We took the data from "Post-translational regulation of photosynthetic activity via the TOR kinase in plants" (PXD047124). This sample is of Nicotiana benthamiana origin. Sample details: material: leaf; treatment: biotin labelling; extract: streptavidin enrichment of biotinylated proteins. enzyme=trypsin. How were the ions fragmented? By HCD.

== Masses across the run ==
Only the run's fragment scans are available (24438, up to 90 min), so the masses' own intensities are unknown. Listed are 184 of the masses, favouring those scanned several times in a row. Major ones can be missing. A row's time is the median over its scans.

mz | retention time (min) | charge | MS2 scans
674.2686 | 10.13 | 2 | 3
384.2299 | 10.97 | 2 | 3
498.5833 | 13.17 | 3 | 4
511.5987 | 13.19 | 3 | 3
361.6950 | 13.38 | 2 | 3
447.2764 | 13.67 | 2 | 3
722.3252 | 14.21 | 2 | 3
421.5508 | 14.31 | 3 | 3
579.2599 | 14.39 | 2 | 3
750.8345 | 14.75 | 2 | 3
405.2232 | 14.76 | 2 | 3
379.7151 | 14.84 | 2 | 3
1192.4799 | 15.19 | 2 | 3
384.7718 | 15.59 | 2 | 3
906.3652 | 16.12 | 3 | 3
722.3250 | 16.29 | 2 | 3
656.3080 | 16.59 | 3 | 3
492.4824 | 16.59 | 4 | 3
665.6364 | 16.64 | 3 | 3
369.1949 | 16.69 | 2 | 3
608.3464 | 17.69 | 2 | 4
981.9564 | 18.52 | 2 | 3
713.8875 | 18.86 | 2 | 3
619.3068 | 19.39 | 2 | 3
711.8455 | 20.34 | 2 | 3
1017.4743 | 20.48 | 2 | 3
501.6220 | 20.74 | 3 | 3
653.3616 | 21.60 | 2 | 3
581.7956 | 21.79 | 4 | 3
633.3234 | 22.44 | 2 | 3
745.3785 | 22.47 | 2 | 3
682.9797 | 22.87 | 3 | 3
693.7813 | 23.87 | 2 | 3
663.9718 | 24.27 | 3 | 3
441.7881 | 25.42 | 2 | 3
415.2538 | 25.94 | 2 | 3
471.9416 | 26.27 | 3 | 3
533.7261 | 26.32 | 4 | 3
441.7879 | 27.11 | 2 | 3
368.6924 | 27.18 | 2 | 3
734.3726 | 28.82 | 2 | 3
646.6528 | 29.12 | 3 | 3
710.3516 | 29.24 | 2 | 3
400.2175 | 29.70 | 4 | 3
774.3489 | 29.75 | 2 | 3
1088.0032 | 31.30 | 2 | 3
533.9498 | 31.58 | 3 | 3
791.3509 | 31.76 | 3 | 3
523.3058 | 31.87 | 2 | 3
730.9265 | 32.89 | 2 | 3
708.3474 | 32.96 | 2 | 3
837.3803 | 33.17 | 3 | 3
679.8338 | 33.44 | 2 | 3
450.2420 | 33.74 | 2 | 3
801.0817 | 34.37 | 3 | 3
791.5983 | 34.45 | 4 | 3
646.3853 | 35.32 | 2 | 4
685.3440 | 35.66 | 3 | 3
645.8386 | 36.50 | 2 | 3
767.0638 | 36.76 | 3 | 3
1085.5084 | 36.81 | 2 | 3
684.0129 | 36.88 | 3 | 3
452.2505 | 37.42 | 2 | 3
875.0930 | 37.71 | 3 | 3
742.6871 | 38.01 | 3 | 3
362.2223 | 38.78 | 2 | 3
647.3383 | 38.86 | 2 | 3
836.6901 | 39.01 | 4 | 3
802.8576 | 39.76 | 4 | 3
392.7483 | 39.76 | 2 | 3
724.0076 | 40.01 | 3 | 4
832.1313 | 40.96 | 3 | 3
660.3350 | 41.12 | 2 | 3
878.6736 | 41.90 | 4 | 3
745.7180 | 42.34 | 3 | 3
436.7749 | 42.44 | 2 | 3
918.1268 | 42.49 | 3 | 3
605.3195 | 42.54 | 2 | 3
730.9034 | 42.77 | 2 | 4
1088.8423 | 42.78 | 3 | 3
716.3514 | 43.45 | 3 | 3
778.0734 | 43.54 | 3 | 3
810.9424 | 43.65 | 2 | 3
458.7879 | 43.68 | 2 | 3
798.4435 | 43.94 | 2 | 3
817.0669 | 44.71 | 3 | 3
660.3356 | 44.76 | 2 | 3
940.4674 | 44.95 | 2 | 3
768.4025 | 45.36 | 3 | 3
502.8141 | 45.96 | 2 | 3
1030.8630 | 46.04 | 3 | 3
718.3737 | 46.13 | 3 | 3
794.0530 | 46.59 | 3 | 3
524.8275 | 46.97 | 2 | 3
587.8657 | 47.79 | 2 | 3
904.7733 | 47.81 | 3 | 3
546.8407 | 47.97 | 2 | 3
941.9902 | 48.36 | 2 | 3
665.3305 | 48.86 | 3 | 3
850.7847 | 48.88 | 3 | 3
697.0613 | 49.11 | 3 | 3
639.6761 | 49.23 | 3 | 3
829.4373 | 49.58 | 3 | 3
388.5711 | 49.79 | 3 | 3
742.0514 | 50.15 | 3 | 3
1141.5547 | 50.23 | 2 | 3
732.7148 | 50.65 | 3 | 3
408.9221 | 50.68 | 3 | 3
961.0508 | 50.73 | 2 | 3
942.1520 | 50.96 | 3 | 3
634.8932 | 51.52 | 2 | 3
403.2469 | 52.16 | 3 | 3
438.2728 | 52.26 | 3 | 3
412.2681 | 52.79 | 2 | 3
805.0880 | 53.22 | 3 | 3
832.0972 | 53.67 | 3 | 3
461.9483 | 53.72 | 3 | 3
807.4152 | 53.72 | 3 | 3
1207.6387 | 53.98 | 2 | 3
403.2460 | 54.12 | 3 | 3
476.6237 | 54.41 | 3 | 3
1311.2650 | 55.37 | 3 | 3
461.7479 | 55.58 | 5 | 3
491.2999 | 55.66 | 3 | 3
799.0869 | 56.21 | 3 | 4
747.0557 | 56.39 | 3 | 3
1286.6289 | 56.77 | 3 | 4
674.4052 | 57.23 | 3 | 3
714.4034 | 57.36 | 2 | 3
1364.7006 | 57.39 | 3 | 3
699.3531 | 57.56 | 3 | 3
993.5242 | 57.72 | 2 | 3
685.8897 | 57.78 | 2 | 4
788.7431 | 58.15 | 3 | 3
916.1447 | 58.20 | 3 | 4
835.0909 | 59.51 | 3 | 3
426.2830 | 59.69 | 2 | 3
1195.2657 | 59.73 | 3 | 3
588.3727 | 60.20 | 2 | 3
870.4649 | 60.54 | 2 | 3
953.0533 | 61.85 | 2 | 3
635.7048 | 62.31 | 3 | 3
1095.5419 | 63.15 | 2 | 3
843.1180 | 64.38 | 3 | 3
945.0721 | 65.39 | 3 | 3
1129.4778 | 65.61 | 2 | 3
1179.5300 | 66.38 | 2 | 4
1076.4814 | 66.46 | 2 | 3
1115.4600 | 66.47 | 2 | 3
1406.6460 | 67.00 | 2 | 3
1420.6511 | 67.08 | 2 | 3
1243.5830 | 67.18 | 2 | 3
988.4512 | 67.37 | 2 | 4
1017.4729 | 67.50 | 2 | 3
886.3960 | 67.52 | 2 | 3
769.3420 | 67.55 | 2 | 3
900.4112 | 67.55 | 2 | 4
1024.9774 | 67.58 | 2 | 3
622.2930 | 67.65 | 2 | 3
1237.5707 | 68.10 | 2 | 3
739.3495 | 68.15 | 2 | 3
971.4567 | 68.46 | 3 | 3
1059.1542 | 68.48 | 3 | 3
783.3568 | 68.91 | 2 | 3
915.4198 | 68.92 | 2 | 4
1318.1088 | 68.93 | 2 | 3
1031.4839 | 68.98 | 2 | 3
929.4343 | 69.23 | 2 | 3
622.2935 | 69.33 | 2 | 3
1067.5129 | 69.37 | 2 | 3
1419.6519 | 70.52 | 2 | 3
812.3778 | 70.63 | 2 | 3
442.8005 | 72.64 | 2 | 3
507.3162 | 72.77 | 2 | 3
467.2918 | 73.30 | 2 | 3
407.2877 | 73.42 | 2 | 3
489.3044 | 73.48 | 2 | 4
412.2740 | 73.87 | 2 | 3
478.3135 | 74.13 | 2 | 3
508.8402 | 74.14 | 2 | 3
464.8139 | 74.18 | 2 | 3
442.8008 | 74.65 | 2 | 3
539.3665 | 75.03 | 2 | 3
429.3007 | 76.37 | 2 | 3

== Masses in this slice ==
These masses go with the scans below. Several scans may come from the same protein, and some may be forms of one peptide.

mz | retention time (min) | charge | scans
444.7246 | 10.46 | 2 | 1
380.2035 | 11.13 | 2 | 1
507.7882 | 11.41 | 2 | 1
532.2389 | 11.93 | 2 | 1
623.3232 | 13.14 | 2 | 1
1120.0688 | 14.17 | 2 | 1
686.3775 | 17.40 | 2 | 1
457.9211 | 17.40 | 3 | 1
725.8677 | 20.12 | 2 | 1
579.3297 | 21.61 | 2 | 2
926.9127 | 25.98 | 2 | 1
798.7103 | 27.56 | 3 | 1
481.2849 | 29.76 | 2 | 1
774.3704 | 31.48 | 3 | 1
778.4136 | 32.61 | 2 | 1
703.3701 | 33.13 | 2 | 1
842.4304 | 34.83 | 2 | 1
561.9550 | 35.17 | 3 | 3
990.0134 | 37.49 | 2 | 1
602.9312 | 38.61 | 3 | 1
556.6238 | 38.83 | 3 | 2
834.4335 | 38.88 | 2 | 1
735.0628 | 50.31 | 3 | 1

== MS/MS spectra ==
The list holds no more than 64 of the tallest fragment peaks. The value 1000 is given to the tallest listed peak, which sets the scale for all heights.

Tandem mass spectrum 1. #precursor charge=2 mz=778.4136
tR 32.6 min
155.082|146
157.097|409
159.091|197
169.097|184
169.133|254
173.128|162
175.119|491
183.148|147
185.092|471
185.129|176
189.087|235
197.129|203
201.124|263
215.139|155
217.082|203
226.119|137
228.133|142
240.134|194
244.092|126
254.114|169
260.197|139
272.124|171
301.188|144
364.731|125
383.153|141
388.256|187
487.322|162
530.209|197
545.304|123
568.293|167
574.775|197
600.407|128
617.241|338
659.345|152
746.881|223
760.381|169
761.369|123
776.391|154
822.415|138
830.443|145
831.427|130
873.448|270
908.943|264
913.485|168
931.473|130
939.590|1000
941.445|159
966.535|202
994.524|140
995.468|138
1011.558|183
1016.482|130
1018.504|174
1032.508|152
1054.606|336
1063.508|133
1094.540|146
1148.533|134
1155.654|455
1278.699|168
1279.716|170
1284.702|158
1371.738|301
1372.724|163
Peptide: SPSETDPVE[+14.0157]IVQLK
Probability: 85%
Other contenders: anything else - 15%
From: Pullulanase 1, chloroplastic isoform X1 (LOC104238997, A0A1U7XLR2, Nicotiana sylvestris)
Peaks accounted for:
* 260.197 = y2+
* 388.256 = y3+
* 487.322 = y4+
* 600.407 = y5+
* 939.590 = y8+
* 1054.606 = y9+
* 1155.654 = y10+
* 1284.702 = y11+
* 1371.738 = y12+
* 185.092 = b2+
* 272.124 = b3+
* 617.241 = b6+
* 254.114 = b3-H2O+
* 383.153 = b4-H2O+
* 157.097 = a2+
* 530.209 = internal PSETD

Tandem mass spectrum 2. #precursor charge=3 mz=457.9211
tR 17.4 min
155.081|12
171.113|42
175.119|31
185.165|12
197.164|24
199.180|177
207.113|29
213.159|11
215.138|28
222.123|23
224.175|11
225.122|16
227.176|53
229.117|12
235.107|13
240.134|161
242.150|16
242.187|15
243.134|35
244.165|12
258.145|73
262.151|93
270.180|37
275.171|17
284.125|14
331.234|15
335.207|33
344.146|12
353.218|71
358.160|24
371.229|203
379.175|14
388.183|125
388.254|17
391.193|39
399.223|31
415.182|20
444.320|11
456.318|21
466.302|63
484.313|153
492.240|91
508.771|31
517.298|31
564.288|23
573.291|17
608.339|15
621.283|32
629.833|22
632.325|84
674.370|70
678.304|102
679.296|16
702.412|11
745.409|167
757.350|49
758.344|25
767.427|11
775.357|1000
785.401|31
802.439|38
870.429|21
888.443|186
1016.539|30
Peptide: ILEKLPGETESR
Probability: 99%
From: Vesicle-associated membrane protein 714 isoform X1 (LOC104237012, A0A1U7XR09, Nicotiana sylvestris)
Peaks accounted for:
* 175.119 = y1+
* 262.151 = y2+
* 391.193 = y3+
* 492.240 = y4+
* 621.283 = y5+
* 678.304 = y6+
* 775.357 = y7+
* 388.183 = y7++
* 888.443 = y8+
* 1016.539 = y9+
* 508.771 = y9++
* 573.291 = y10++
* 629.833 = y11++
* 227.176 = b2+
* 484.313 = b4+
* 757.350 = y7-H2O+
* 379.175 = y7-H2O++
* 870.429 = y8-H2O+
* 564.288 = y10-H2O++
* 466.302 = b4-H2O+
* 199.180 = a2+
* 456.318 = a4+
* 155.081 = internal PG
* 215.138 = internal LE-CO
* 225.122 = internal LE-H2O
* 240.134 = internal EK-H2O
* 242.187 = internal KL
* 243.134 = internal LE
* 258.145 = internal EK
* 284.125 = internal PGE
* 353.218 = internal LEK-H2O
* 371.229 = internal LEK

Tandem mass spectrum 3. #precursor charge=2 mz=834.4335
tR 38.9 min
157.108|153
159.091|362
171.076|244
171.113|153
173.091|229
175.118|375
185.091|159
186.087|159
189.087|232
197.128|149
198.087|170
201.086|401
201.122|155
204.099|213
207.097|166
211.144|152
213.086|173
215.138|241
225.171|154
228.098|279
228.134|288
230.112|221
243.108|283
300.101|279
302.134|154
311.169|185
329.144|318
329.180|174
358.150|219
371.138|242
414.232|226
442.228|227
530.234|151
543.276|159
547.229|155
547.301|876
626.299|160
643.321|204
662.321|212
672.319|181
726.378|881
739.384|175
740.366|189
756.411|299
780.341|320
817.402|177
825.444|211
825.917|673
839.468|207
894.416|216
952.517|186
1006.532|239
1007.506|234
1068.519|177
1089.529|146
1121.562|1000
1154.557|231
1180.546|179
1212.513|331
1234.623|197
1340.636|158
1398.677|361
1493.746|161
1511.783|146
Peptide: RIPFSYLEDIQMR
Probability: 99%
From: Vesicle-associated membrane protein 714 isoform X1 (LOC104237012, A0A1U7XR09, Nicotiana sylvestris)
Peaks accounted for:
* 175.118 = y1+
* 547.301 = y4+
* 662.321 = y5+
* 1154.557 = y9+
* 1398.677 = y11+
* 1511.783 = y12+
* 1006.532 = b8+
* 1121.562 = b9+
* 1234.623 = b10+
* 1493.746 = b12+
* 157.108 = y1-H2O+
* 825.917 = parent-NH3++

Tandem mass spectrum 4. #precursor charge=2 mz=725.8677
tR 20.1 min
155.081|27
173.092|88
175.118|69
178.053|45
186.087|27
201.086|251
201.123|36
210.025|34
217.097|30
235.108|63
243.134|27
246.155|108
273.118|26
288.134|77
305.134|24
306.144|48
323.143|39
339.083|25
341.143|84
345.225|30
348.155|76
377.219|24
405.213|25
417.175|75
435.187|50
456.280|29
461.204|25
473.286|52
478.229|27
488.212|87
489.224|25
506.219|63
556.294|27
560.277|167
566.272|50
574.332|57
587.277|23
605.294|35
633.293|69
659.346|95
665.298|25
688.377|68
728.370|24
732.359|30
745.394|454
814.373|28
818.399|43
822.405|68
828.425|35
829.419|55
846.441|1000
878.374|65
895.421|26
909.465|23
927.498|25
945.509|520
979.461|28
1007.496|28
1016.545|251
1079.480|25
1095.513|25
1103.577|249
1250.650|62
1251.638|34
Peptide: AEFSAVTGNTGAVAR
Probability: 99%
From: Vesicle-associated membrane protein 714 isoform X1 (LOC104237012, A0A1U7XR09, Nicotiana sylvestris)
Peaks accounted for:
* 175.118 = y1+
* 246.155 = y2+
* 345.225 = y3+
* 473.286 = y5+
* 574.332 = y6+
* 688.377 = y7+
* 745.394 = y8+
* 846.441 = y9+
* 945.509 = y10+
* 1016.545 = y11+
* 1103.577 = y12+
* 1250.650 = y13+
* 201.086 = b2+
* 348.155 = b3+
* 435.187 = b4+
* 506.219 = b5+
* 605.294 = b6+
* 728.370 = y8-NH3+
* 828.425 = y9-H2O+
* 829.419 = y9-NH3+
* 927.498 = y10-H2O+
* 417.175 = b4-H2O+
* 488.212 = b5-H2O+
* 587.277 = b6-H2O+
* 173.092 = a2+
* 478.229 = a5+
* 201.123 = internal VT
* 217.097 = internal FS-H2O
* 235.108 = internal FS
* 273.118 = internal TGN
* 288.134 = internal FSA-H2O
* 306.144 = internal FSA
* 405.213 = internal FSAV

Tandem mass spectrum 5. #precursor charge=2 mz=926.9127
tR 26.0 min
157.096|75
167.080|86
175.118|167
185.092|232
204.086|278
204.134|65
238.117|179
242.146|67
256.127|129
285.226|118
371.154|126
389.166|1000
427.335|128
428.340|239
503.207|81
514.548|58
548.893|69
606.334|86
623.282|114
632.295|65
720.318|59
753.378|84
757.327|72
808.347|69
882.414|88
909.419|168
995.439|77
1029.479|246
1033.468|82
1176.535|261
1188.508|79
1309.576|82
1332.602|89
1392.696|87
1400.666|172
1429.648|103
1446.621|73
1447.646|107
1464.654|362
Peptide: VLHQQM[+15.9949]EFFSSNPSAD
Probability: 98%
From: Vesicle-associated membrane protein 714 isoform X1 (LOC104237012, A0A1U7XR09, Nicotiana sylvestris)
Peaks accounted for:
* 389.166 = y4+
* 503.207 = y5+
* 606.334 = b5+
* 753.378 = b6+
* 882.414 = b7+
* 1029.479 = b8+
* 1176.535 = b9+
* 632.295 = b10++
* 1464.654 = b12+
* 371.154 = y4-H2O+
* 623.282 = b10-H2O++
* 1332.602 = b11-H2O+
* 1446.621 = b12-H2O+
* 1447.646 = b12-NH3+
* 157.096 = internal PS-CO
* 167.080 = internal PS-H2O
* 185.092 = internal PS
* 238.117 = internal PSA-H2O
* 256.127 = internal PSA

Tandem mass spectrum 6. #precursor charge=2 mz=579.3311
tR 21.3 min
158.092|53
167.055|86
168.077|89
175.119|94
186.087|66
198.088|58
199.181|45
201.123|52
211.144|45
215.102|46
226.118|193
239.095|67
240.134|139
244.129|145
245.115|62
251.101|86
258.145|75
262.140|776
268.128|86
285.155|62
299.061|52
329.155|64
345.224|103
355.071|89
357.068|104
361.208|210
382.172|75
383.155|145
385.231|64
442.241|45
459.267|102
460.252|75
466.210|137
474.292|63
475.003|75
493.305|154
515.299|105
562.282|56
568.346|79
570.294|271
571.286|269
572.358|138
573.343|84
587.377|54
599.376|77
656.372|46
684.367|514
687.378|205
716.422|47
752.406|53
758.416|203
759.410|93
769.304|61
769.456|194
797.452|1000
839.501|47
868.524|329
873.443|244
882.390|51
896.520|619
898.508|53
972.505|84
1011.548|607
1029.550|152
Peptide: GDRLELLVDK
Probability: 50%
Other contenders: GDRIELLVDK - 50%
From: Vesicle-associated membrane protein 714 isoform X1 (LOC104237012, A0A1U7XR09, Nicotiana sylvestris)
Peaks accounted for (best match):
* 262.140 = y2+
* 361.208 = y3+
* 474.292 = y4+
* 587.377 = y5+
* 716.422 = y6+
* 493.305 = y8++
* 329.155 = b3+
* 442.241 = b4+
* 571.286 = b5+
* 684.367 = b6+
* 797.452 = b7+
* 896.520 = b8+
* 1011.548 = b9+
* 244.129 = y2-H2O+
* 245.115 = y2-NH3+
* 656.372 = a6+
* 769.456 = a7+
* 868.524 = a8+
* 215.102 = internal VD

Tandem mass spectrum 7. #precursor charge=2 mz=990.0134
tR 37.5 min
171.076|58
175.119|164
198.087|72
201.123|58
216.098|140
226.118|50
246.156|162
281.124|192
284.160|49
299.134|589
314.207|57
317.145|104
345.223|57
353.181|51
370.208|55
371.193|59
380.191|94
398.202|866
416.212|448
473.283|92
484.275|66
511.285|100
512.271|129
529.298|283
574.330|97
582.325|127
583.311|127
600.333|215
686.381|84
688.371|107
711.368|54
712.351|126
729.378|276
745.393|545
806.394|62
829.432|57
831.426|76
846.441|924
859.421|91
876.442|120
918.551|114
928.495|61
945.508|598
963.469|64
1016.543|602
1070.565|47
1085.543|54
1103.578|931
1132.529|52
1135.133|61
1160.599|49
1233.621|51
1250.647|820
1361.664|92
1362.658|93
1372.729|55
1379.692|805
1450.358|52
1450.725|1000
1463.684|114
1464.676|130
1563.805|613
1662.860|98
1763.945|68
Peptide: no peptide assigned

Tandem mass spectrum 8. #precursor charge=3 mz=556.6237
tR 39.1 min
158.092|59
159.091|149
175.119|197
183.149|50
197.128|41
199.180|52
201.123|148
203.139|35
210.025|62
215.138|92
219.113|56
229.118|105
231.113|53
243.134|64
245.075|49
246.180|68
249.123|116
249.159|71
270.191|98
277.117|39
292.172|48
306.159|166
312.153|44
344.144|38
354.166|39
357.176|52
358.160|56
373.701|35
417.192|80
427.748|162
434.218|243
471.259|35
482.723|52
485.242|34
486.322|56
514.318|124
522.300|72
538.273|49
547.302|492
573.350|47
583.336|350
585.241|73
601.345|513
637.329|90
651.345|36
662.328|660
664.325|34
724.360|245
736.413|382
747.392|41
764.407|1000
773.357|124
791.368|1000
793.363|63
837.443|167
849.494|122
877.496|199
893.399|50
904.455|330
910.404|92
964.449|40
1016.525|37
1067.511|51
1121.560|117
Same neutral mass as scan 3, at another charge and at about the same time. Recurring here: that scan's b9+, y1+, y4+ and y5+.
Peptide: RIPFSYLEDIQMR
Probability: 99%
From: Vesicle-associated membrane protein 714 isoform X1 (LOC104237012, A0A1U7XR09, Nicotiana sylvestris)
Peaks accounted for:
* 175.119 = y1+
* 306.159 = y2+
* 434.218 = y3+
* 547.302 = y4+
* 662.328 = y5+
* 791.368 = y6+
* 904.455 = y7+
* 1067.511 = y8+
* 270.191 = b2+
* 514.318 = b4+
* 601.345 = b5+
* 764.407 = b6+
* 877.496 = b7+
* 1121.560 = b9+
* 158.092 = y1-NH3+
* 417.192 = y3-NH3+
* 773.357 = y6-H2O+
* 583.336 = b5-H2O+
* 292.172 = b5-H2O++
* 373.701 = b6-H2O++
* 486.322 = a4+
* 573.350 = a5+
* 736.413 = a6+
* 849.494 = a7+
* 201.123 = internal DI-CO
* 215.138 = internal LE-CO
* 229.118 = internal DI
* 243.134 = internal LE
* 245.075 = internal ED
* 357.176 = internal DIQ
* 358.160 = internal LED

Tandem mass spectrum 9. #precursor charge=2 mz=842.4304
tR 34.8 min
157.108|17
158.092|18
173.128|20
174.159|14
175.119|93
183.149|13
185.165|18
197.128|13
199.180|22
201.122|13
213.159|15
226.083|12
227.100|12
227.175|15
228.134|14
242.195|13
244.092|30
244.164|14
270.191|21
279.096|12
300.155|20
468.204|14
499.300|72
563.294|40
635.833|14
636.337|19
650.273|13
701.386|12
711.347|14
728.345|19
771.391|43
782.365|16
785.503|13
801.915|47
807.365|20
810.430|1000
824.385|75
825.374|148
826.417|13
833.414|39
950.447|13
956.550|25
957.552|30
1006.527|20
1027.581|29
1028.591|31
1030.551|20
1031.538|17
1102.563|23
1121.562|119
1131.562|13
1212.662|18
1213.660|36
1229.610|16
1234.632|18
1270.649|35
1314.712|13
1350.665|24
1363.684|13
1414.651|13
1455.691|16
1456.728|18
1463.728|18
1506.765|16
Compared with scan 3, this peptide measures about 15.99 Da heavier. The peaks in common include that scan's b8+, b9+, b10+ and y1+. Moved by the same mass: scan 3's y4+ to 563.294, y11+ to 1414.651.
Peptide: RIPFSYLEDIQM[+15.9949]R
Probability: 99%
From: Vesicle-associated membrane protein 714 isoform X1 (LOC104237012, A0A1U7XR09, Nicotiana sylvestris)
Peaks accounted for:
* 175.119 = y1+
* 563.294 = y4+
* 807.365 = y6+
* 1414.651 = y11+
* 270.191 = b2+
* 1006.527 = b8+
* 1121.562 = b9+
* 1234.632 = b10+
* 157.108 = y1-H2O+
* 158.092 = y1-NH3+
* 499.300 = y4-CH4SO+
* 1350.665 = y11-CH4SO+
* 242.195 = a2+
* 810.430 = parent-CH4SO++
* 833.414 = parent-H2O++

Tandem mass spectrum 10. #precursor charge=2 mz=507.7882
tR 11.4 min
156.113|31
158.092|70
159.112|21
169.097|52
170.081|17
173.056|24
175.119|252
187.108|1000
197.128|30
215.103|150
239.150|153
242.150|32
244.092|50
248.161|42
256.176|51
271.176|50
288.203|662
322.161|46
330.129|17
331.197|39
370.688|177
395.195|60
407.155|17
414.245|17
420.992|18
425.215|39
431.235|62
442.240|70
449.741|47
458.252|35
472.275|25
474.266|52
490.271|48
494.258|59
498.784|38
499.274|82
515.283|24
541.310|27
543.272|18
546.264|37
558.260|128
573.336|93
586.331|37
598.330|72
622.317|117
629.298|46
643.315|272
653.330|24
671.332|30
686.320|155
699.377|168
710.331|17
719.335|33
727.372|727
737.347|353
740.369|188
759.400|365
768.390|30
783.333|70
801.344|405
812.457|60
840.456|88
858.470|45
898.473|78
Peptide: VRGEVGEIR
Probability: 99%
From: Vesicle-associated membrane protein 714 isoform X1 (LOC104237012, A0A1U7XR09, Nicotiana sylvestris)
Peaks accounted for:
* 175.119 = y1+
* 288.203 = y2+
* 474.266 = y4+
* 573.336 = y5+
* 759.400 = y7+
* 458.252 = y8++
* 256.176 = b2+
* 442.240 = b4+
* 541.310 = b5+
* 598.330 = b6+
* 727.372 = b7+
* 840.456 = b8+
* 158.092 = y1-NH3+
* 271.176 = y2-NH3+
* 898.473 = y8-NH3+
* 449.741 = y8-NH3++
* 239.150 = b2-NH3+
* 425.215 = b4-NH3+
* 414.245 = a4+
* 699.377 = a7+
* 812.457 = a8+
* 498.784 = parent-H2O++
* 499.274 = parent-NH3++

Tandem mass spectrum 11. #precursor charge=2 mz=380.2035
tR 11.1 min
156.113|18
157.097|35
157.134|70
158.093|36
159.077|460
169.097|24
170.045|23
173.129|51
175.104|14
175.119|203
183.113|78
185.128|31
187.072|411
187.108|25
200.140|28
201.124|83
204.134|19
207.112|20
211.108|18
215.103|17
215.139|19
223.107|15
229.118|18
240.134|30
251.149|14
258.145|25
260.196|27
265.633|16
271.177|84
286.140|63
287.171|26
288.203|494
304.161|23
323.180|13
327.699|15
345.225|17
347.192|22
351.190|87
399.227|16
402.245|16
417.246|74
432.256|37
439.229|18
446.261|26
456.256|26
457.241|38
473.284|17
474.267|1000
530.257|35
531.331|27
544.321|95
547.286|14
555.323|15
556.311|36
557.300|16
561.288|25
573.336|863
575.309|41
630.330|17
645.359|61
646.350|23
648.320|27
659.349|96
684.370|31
Compared with scan 10, this peptide measures about 255.17 Da lighter. The peaks in common include that scan's y1+, y2+, y4+ and y5+. Shifted by that mass: that scan's b4+ to 187.072 (b2+ here), b5+ to 286.140 (b3+ here).
Peptide: GEVGEIR
Probability: 99%
From: Vesicle-associated membrane protein 714 isoform X1 (LOC104237012, A0A1U7XR09, Nicotiana sylvestris)
Peaks accounted for:
* 175.119 = y1+
* 288.203 = y2+
* 417.246 = y3+
* 474.267 = y4+
* 573.336 = y5+
* 287.171 = y5++
* 187.072 = b2+
* 286.140 = b3+
* 158.093 = y1-NH3+
* 271.177 = y2-NH3+
* 456.256 = y4-H2O+
* 457.241 = y4-NH3+
* 555.323 = y5-H2O+
* 556.311 = y5-NH3+
* 684.370 = y6-H2O+
* 159.077 = a2+
* 258.145 = a3+
* 157.097 = internal VG
* 201.124 = internal EV-CO
* 211.108 = internal EV-H2O
* 229.118 = internal EV
* 399.227 = internal VGEI

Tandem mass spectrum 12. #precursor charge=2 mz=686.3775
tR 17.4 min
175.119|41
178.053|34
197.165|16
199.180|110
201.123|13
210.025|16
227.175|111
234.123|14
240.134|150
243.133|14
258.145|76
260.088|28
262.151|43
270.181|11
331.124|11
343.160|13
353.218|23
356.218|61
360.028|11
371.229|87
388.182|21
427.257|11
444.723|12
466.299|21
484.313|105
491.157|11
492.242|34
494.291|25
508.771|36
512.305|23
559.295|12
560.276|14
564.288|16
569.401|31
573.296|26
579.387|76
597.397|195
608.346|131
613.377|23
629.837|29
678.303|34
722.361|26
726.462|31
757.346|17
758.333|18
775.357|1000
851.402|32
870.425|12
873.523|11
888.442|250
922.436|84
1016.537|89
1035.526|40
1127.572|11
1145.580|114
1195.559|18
The same neutral mass as scan 2, in a different charge state and at about the same time. Recurring here: that scan's y6+, y7+, y7++, y8+, y9+, y9++, y10++ and y11++.
Peptide: ILEKLPGETESR
Probability: 99%
From: Vesicle-associated membrane protein 714 isoform X1 (LOC104237012, A0A1U7XR09, Nicotiana sylvestris)
Peaks accounted for:
* 175.119 = y1+
* 262.151 = y2+
* 492.242 = y4+
* 678.303 = y6+
* 775.357 = y7+
* 388.182 = y7++
* 888.442 = y8+
* 444.723 = y8++
* 1016.537 = y9+
* 508.771 = y9++
* 1145.580 = y10+
* 573.296 = y10++
* 629.837 = y11++
* 227.175 = b2+
* 356.218 = b3+
* 484.313 = b4+
* 597.397 = b5+
* 757.346 = y7-H2O+
* 758.333 = y7-NH3+
* 870.425 = y8-H2O+
* 1127.572 = y10-H2O+
* 564.288 = y10-H2O++
* 466.299 = b4-H2O+
* 579.387 = b5-H2O+
* 199.180 = a2+
* 569.401 = a5+
* 240.134 = internal EK-H2O
* 243.133 = internal LE
* 258.145 = internal EK
* 353.218 = internal LEK-H2O
* 371.229 = internal LEK

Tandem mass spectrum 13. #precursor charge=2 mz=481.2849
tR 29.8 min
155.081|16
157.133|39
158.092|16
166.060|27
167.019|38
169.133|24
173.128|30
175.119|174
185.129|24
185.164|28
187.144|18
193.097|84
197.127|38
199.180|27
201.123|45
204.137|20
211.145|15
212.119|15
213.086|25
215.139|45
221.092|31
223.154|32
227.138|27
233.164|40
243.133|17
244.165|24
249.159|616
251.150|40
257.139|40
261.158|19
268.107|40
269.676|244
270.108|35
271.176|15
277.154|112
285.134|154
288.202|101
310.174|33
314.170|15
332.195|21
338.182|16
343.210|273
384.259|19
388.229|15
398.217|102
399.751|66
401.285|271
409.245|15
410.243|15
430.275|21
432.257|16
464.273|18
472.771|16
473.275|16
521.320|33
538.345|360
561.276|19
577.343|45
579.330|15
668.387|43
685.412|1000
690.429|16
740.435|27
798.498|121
Peptide: YIFHILR
Probability: 99%
From: Vesicle-associated membrane protein 714 isoform X1 (LOC104237012, A0A1U7XR09, Nicotiana sylvestris)
Peaks accounted for:
* 175.119 = y1+
* 288.202 = y2+
* 401.285 = y3+
* 538.345 = y4+
* 269.676 = y4++
* 685.412 = y5+
* 343.210 = y5++
* 798.498 = y6+
* 399.751 = y6++
* 277.154 = b2+
* 561.276 = b4+
* 158.092 = y1-NH3+
* 271.176 = y2-NH3+
* 384.259 = y3-NH3+
* 521.320 = y4-NH3+
* 668.387 = y5-NH3+
* 249.159 = a2+
* 472.771 = parent-NH3++
* 223.154 = internal HI-CO
* 233.164 = internal IF-CO
* 251.150 = internal HI
* 257.139 = internal FH-CO
* 261.158 = internal IF
* 285.134 = internal FH
* 398.217 = internal IFH
* 473.275 = parent-NH3++ 13C

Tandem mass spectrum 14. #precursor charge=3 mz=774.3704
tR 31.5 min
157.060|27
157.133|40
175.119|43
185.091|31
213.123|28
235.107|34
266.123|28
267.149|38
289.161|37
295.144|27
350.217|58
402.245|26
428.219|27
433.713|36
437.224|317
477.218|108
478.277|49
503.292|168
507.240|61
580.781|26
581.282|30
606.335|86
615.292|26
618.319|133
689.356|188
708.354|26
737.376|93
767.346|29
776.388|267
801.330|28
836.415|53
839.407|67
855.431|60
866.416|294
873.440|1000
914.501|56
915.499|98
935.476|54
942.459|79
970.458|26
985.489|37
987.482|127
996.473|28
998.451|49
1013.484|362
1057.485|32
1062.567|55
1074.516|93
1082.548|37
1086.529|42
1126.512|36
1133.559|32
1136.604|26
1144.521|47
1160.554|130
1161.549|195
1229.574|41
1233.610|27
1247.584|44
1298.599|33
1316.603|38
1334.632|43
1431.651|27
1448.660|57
Peptide: VLHQQMEFFSSNPSADTLNR
Probability: 99%
From: Vesicle-associated membrane protein 714 isoform X1 (LOC104237012, A0A1U7XR09, Nicotiana sylvestris)
Peaks accounted for:
* 175.119 = y1+
* 289.161 = y2+
* 402.245 = y3+
* 503.292 = y4+
* 618.319 = y5+
* 689.356 = y6+
* 776.388 = y7+
* 873.440 = y8+
* 437.224 = y8++
* 987.482 = y9+
* 1074.516 = y10+
* 1161.549 = y11+
* 581.282 = y11++
* 350.217 = b3+
* 478.277 = b4+
* 606.335 = b5+
* 737.376 = b6+
* 866.416 = b7+
* 433.713 = b7++
* 1013.484 = b8+
* 1160.554 = b9+
* 580.781 = b9++
* 1247.584 = b10+
* 1448.660 = b12+
* 855.431 = y8-H2O+
* 428.219 = y8-H2O++
* 970.458 = y9-NH3+
* 1057.485 = y10-NH3+
* 1144.521 = y11-NH3+
* 1229.574 = b10-H2O+
* 615.292 = b10-H2O++
* 1316.603 = b11-H2O+
* 985.489 = a8+
* 185.091 = internal PS
* 235.107 = internal FS
* 266.123 = internal HQ
* 267.149 = internal FF-CO
* 295.144 = internal FF

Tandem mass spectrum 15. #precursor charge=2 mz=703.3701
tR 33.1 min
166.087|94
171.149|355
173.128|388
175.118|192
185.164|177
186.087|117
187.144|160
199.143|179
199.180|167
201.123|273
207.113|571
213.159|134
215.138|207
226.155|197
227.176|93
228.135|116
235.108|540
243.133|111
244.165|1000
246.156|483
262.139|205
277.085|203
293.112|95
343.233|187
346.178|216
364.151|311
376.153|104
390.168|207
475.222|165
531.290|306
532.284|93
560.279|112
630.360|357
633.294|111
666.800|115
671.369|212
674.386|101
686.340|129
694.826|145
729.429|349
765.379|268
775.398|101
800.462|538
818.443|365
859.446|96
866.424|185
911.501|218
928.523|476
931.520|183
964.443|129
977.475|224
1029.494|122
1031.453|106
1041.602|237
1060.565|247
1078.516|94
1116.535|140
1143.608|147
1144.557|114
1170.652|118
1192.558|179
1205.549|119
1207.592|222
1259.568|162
Peptide: VVM[+15.9949]ELFNDVVPK
Probability: 90%
From: a variant or close relative of Peptidyl-prolyl cis-trans isomerase (LOC104236415, A0A1U7XG51, Nicotiana sylvestris)
Peaks accounted for:
* 244.165 = y2+
* 343.233 = y3+
* 671.369 = y6+
* 818.443 = y7+
* 931.520 = y8+
* 1060.565 = y9+
* 1207.592 = y10+
* 199.143 = b2+
* 346.178 = b3+
* 475.222 = b4+
* 964.443 = b8+
* 226.155 = y2-H2O+
* 1143.608 = y10-CH4SO+
* 1144.557 = b10-H2O+
* 171.149 = a2+
* 376.153 = internal VM[+15.9949]E
* 390.168 = internal M[+15.9949]EL

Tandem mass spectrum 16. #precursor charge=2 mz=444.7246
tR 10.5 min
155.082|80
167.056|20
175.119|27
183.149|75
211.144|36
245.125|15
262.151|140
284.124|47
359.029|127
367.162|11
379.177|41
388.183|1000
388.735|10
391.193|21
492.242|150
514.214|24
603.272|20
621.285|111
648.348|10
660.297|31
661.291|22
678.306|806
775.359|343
Relative to scan 12, this peptide measures about 483.31 Da lighter. Shared peaks include scan 12's y1+, y2+, y4+, y6+, y7+ and y7++.
Peptide: LPGETESR
Probability: 99%
From: Vesicle-associated membrane protein 714 isoform X1 (LOC104237012, A0A1U7XR09, Nicotiana sylvestris)
Peaks accounted for:
* 175.119 = y1+
* 262.151 = y2+
* 391.193 = y3+
* 492.242 = y4+
* 621.285 = y5+
* 678.306 = y6+
* 775.359 = y7+
* 388.183 = y7++
* 211.144 = b2+
* 245.125 = y2-NH3+
* 603.272 = y5-H2O+
* 660.297 = y6-H2O+
* 379.177 = y7-H2O++
* 183.149 = a2+
* 155.082 = internal PG
* 284.124 = internal PGE
* 514.214 = internal PGETE

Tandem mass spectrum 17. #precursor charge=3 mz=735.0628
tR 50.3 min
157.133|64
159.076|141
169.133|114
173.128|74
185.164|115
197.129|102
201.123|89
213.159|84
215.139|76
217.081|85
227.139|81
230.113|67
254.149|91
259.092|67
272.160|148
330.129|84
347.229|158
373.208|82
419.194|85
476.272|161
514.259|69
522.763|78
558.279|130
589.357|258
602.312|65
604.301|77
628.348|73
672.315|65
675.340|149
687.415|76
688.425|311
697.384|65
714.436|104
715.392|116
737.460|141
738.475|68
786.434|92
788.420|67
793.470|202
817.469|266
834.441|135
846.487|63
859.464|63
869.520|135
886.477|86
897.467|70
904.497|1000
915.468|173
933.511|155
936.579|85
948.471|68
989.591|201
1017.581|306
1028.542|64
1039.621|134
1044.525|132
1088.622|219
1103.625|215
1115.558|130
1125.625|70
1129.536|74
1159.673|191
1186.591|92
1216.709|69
Peptide: SALTTQLAEEAAISEVIETVK
Probability: 99%
From: Basic leucine zipper and W2 domain-containing protein 2-like (LOC104210335, A0A1U7UMX2, Nicotiana sylvestris)
Peaks accounted for:
* 347.229 = y3+
* 476.272 = y4+
* 589.357 = y5+
* 688.425 = y6+
* 817.469 = y7+
* 904.497 = y8+
* 1017.581 = y9+
* 1088.622 = y10+
* 1159.673 = y11+
* 159.076 = b2+
* 272.160 = b3+
* 373.208 = b4+
* 602.312 = b6+
* 715.392 = b7+
* 786.434 = b8+
* 915.468 = b9+
* 1044.525 = b10+
* 1115.558 = b11+
* 1186.591 = b12+
* 886.477 = y8-H2O+
* 254.149 = b3-H2O+
* 697.384 = b7-H2O+
* 897.467 = b9-H2O+
* 173.128 = internal IS-CO
* 185.164 = internal VI-CO
* 197.129 = internal LT-H2O
* 201.123 = internal IS
* 213.159 = internal VI
* 215.139 = internal LT
* 217.081 = internal SE
* 230.113 = internal TQ
* 259.092 = internal EE
* 330.129 = internal AEE

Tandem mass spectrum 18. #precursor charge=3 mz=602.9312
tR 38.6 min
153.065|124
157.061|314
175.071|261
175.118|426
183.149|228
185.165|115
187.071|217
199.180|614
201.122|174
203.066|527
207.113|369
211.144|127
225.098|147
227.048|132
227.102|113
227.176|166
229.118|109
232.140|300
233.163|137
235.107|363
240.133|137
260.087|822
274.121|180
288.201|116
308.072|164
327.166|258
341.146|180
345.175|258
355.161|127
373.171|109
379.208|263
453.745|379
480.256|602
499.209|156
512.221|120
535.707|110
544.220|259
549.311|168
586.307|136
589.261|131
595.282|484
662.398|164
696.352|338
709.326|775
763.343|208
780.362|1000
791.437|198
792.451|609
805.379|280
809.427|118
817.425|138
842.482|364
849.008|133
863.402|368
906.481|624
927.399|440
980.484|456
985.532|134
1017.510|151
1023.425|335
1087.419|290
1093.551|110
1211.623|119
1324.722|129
Peptide: SDGLSFLC[+57.0215]M[+15.9949]ANDTFGR
Probability: 99%
From: Vesicle-associated membrane protein 714 isoform X1 (LOC104237012, A0A1U7XR09, Nicotiana sylvestris)
Peaks accounted for:
* 175.118 = y1+
* 232.140 = y2+
* 379.208 = y3+
* 480.256 = y4+
* 595.282 = y5+
* 709.326 = y6+
* 780.362 = y7+
* 927.399 = y8+
* 1087.419 = y9+
* 544.220 = y9++
* 203.066 = b2+
* 260.087 = b3+
* 373.171 = b4+
* 763.343 = y7-NH3+
* 863.402 = y8-CH4SO+
* 1023.425 = y9-CH4SO+
* 512.221 = y9-CH4SO++
* 535.707 = y9-NH3++
* 589.261 = b6-H2O+
* 175.071 = a2+
* 345.175 = a4+
* 201.122 = internal LS
* 207.113 = internal SF-CO
* 235.107 = internal SF
* 274.121 = internal LC[+57.0215]
* 308.072 = internal C[+57.0215]M[+15.9949]

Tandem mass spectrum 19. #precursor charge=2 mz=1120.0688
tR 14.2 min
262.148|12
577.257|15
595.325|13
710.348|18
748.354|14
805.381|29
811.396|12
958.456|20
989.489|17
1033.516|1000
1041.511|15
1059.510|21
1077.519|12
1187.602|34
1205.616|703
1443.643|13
Peptide: no confident match

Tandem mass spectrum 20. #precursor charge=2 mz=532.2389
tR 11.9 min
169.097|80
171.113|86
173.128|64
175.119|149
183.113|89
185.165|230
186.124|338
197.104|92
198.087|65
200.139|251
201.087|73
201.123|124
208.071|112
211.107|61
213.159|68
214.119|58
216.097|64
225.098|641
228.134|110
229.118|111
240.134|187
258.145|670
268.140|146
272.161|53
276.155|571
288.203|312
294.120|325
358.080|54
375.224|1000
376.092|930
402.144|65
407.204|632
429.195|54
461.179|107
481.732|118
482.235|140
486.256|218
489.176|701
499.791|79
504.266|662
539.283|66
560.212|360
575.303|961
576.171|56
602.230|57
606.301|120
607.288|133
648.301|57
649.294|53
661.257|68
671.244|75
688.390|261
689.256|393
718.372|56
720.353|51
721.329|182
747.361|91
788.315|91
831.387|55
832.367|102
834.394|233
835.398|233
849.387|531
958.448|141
Peptide: VDC[+57.0215]NAEDLK
Probability: 35%
Other contenders: anything else - 65%
From: Uncharacterized protein LOC142177127 (LOC142177127, A0AC58TWS6, Nicotiana tabacum), if the peptide is right
Peaks accounted for:
* 375.224 = y3+
* 504.266 = y4+
* 575.303 = y5+
* 489.176 = b4+
* 560.212 = b5+
* 689.256 = b6+
* 486.256 = y4-H2O+
* 671.244 = b6-H2O+
* 461.179 = a4+
* 661.257 = a6+
* 429.195 = internal AEDL

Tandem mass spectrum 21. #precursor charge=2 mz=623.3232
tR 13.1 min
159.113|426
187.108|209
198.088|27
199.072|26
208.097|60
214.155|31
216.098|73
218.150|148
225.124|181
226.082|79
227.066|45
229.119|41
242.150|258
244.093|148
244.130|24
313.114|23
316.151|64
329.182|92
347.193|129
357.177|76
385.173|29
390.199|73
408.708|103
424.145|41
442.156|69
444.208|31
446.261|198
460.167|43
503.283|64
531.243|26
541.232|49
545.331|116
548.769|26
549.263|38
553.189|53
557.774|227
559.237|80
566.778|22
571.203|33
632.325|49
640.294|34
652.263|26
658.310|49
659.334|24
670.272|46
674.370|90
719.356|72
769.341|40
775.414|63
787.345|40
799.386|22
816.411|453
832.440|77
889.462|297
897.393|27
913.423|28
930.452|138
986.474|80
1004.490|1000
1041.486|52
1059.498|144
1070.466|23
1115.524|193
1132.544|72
Peptide: IQDGGTEVVEAK
Probability: 90%
From: malate dehydrogenase (LOC107797501, A0A1S4AGW0, Nicotiana tabacum)
Peaks accounted for:
* 218.150 = y2+
* 347.193 = y3+
* 446.261 = y4+
* 545.331 = y5+
* 674.370 = y6+
* 775.414 = y7+
* 832.440 = y8+
* 889.462 = y9+
* 1004.490 = y10+
* 1132.544 = y11+
* 566.778 = y11++
* 242.150 = b2+
* 357.177 = b3+
* 986.474 = y10-H2O+
* 1115.524 = y11-NH3+
* 557.774 = y11-H2O++
* 225.124 = b2-NH3+
* 214.155 = a2+
* 329.182 = a3+
* 198.088 = internal GGT-H2O
* 216.098 = internal GGT
* 229.119 = internal EV
* 244.093 = internal QD

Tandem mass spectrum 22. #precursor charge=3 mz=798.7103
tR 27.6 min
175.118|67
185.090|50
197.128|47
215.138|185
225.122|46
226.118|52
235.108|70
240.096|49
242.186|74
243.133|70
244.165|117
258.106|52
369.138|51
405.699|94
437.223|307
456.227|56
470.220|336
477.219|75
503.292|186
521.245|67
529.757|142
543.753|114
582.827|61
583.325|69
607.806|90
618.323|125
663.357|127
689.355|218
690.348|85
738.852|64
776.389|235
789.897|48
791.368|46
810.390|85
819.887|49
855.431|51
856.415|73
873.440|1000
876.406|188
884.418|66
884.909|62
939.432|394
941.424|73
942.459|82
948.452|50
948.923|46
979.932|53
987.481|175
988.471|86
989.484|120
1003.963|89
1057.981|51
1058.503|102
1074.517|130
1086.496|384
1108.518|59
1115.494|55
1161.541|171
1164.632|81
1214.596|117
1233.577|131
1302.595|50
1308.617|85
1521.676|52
Peptide: VLH[+57.0215]QQM[+15.9949]EFFSSNPSADTLNR
Probability: 45%
Other contenders: [+57.0215]-VLHQQM[+15.9949]EFFSSNPSADTLNR - 20%; anything else - 35%
From: Vesicle-associated membrane protein 714 isoform X1 (LOC104237012, A0A1U7XR09, Nicotiana sylvestris), if the peptide is right
Peaks accounted for (best match):
* 175.118 = y1+
* 503.292 = y4+
* 618.323 = y5+
* 689.355 = y6+
* 776.389 = y7+
* 873.440 = y8+
* 437.223 = y8++
* 987.481 = y9+
* 1074.517 = y10+
* 1161.541 = y11+
* 1308.617 = y12+
* 663.357 = b5+
* 810.390 = b6+
* 405.699 = b6++
* 939.432 = b7+
* 470.220 = b7++
* 1086.496 = b8+
* 543.753 = b8++
* 1233.577 = b9+
* 1521.676 = b12+
* 855.431 = y8-H2O+
* 856.415 = y8-NH3+
* 1302.595 = b10-H2O+
* 1058.503 = a8+
* 185.090 = internal PS
* 197.128 = internal TL-H2O
* 215.138 = internal TL
* 235.108 = internal FS

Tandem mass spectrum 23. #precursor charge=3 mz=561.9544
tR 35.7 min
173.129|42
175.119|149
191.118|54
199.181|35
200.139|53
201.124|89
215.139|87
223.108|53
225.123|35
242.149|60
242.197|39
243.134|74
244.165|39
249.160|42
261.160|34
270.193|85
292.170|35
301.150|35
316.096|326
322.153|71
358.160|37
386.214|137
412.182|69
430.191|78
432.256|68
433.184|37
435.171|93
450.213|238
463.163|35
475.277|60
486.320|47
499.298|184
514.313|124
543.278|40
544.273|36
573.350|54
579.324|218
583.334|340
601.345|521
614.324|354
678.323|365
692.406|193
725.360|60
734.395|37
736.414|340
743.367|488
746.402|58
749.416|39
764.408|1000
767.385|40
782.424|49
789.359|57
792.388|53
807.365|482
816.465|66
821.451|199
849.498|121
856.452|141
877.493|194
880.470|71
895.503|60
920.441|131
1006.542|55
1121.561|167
The same neutral mass as scan 9, in a different charge state. Shared peaks include that scan's b2+, b8+, b9+, y1+ and y6+.
Peptide: RIPFSYLEDIQM[+15.9949]R
Probability: 99%
From: Vesicle-associated membrane protein 714 isoform X1 (LOC104237012, A0A1U7XR09, Nicotiana sylvestris)
Peaks accounted for:
* 175.119 = y1+
* 322.153 = y2+
* 450.213 = y3+
* 678.323 = y5+
* 807.365 = y6+
* 270.193 = b2+
* 514.313 = b4+
* 601.345 = b5+
* 764.408 = b6+
* 877.493 = b7+
* 1006.542 = b8+
* 1121.561 = b9+
* 386.214 = y3-CH4SO+
* 433.184 = y3-NH3+
* 499.298 = y4-CH4SO+
* 614.324 = y5-CH4SO+
* 743.367 = y6-CH4SO+
* 789.359 = y6-H2O+
* 856.452 = y7-CH4SO+
* 583.334 = b5-H2O+
* 292.170 = b5-H2O++
* 746.402 = b6-H2O+
* 242.197 = a2+
* 486.320 = a4+
* 573.350 = a5+
* 736.414 = a6+
* 849.498 = a7+
* 215.139 = internal LE-CO
* 225.123 = internal LE-H2O
* 242.149 = internal IQ
* 243.134 = internal LE
* 358.160 = internal LED

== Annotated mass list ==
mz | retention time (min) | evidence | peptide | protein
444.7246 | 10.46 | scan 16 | LPGETESR | Vesicle-associated membrane protein 714 isoform X1 (A0A1U7XR09)
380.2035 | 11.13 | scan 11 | GEVGEIR | Vesicle-associated membrane protein 714 isoform X1 (A0A1U7XR09)
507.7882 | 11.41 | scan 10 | VRGEVGEIR | Vesicle-associated membrane protein 714 isoform X1 (A0A1U7XR09)
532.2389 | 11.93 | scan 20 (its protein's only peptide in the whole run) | VDC[+57.0215]NAEDLK (only a guess) | Uncharacterized protein LOC142177127 (A0AC58TWS6), if the peptide is right (rests on one peptide)
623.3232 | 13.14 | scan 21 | IQDGGTEVVEAK | malate dehydrogenase (A0A1S4AGW0)
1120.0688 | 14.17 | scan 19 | unlabelled | -
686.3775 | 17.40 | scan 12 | ILEKLPGETESR | Vesicle-associated membrane protein 714 isoform X1 (A0A1U7XR09)
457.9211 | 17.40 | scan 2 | ILEKLPGETESR | Vesicle-associated membrane protein 714 isoform X1 (A0A1U7XR09)
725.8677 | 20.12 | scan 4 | AEFSAVTGNTGAVAR | Vesicle-associated membrane protein 714 isoform X1 (A0A1U7XR09)
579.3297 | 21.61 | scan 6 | GDRLELLVDK (I or L uncertain) | Vesicle-associated membrane protein 714 isoform X1 (A0A1U7XR09)
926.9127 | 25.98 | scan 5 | VLHQQM[+15.9949]EFFSSNPSAD | Vesicle-associated membrane protein 714 isoform X1 (A0A1U7XR09)
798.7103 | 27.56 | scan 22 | VLH[+57.0215]QQM[+15.9949]EFFSSNPSADTLNR (only a guess) | Vesicle-associated membrane protein 714 isoform X1 (A0A1U7XR09), if the peptide is right
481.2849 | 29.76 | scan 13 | YIFHILR | Vesicle-associated membrane protein 714 isoform X1 (A0A1U7XR09)
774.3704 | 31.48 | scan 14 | VLHQQMEFFSSNPSADTLNR | Vesicle-associated membrane protein 714 isoform X1 (A0A1U7XR09)
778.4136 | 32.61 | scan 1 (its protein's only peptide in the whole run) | SPSETDPVE[+14.0157]IVQLK | Pullulanase 1, chloroplastic isoform X1 (A0A1U7XLR2) (rests on one peptide)
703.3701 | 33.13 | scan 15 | VVM[+15.9949]ELFNDVVPK | a variant or close relative of Peptidyl-prolyl cis-trans isomerase (A0A1U7XG51)
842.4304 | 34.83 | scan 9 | RIPFSYLEDIQM[+15.9949]R | Vesicle-associated membrane protein 714 isoform X1 (A0A1U7XR09)
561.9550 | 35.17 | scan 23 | RIPFSYLEDIQM[+15.9949]R | Vesicle-associated membrane protein 714 isoform X1 (A0A1U7XR09)
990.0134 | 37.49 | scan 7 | unlabelled | -
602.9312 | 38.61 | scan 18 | SDGLSFLC[+57.0215]M[+15.9949]ANDTFGR | Vesicle-associated membrane protein 714 isoform X1 (A0A1U7XR09)
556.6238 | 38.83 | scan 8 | RIPFSYLEDIQMR | Vesicle-associated membrane protein 714 isoform X1 (A0A1U7XR09)
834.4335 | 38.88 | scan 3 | RIPFSYLEDIQMR | Vesicle-associated membrane protein 714 isoform X1 (A0A1U7XR09)
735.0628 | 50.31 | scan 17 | SALTTQLAEEAAISEVIETVK | Basic leucine zipper and W2 domain-containing protein 2-like (A0A1U7UMX2)

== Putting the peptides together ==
- Scans 2, 3, 4, 5, 6, 8, 9, 10, 11, 12, 13, 14, 16, 18 and 23: 11 peptides of Vesicle-associated membrane protein 714 isoform X1 (LOC104237012, A0A1U7XR09, Nicotiana sylvestris). These scans cover residues 16-30, 32-43, 51-86, 110-138 and 152-161 of its 220 residues. Scan 22 may belong here too.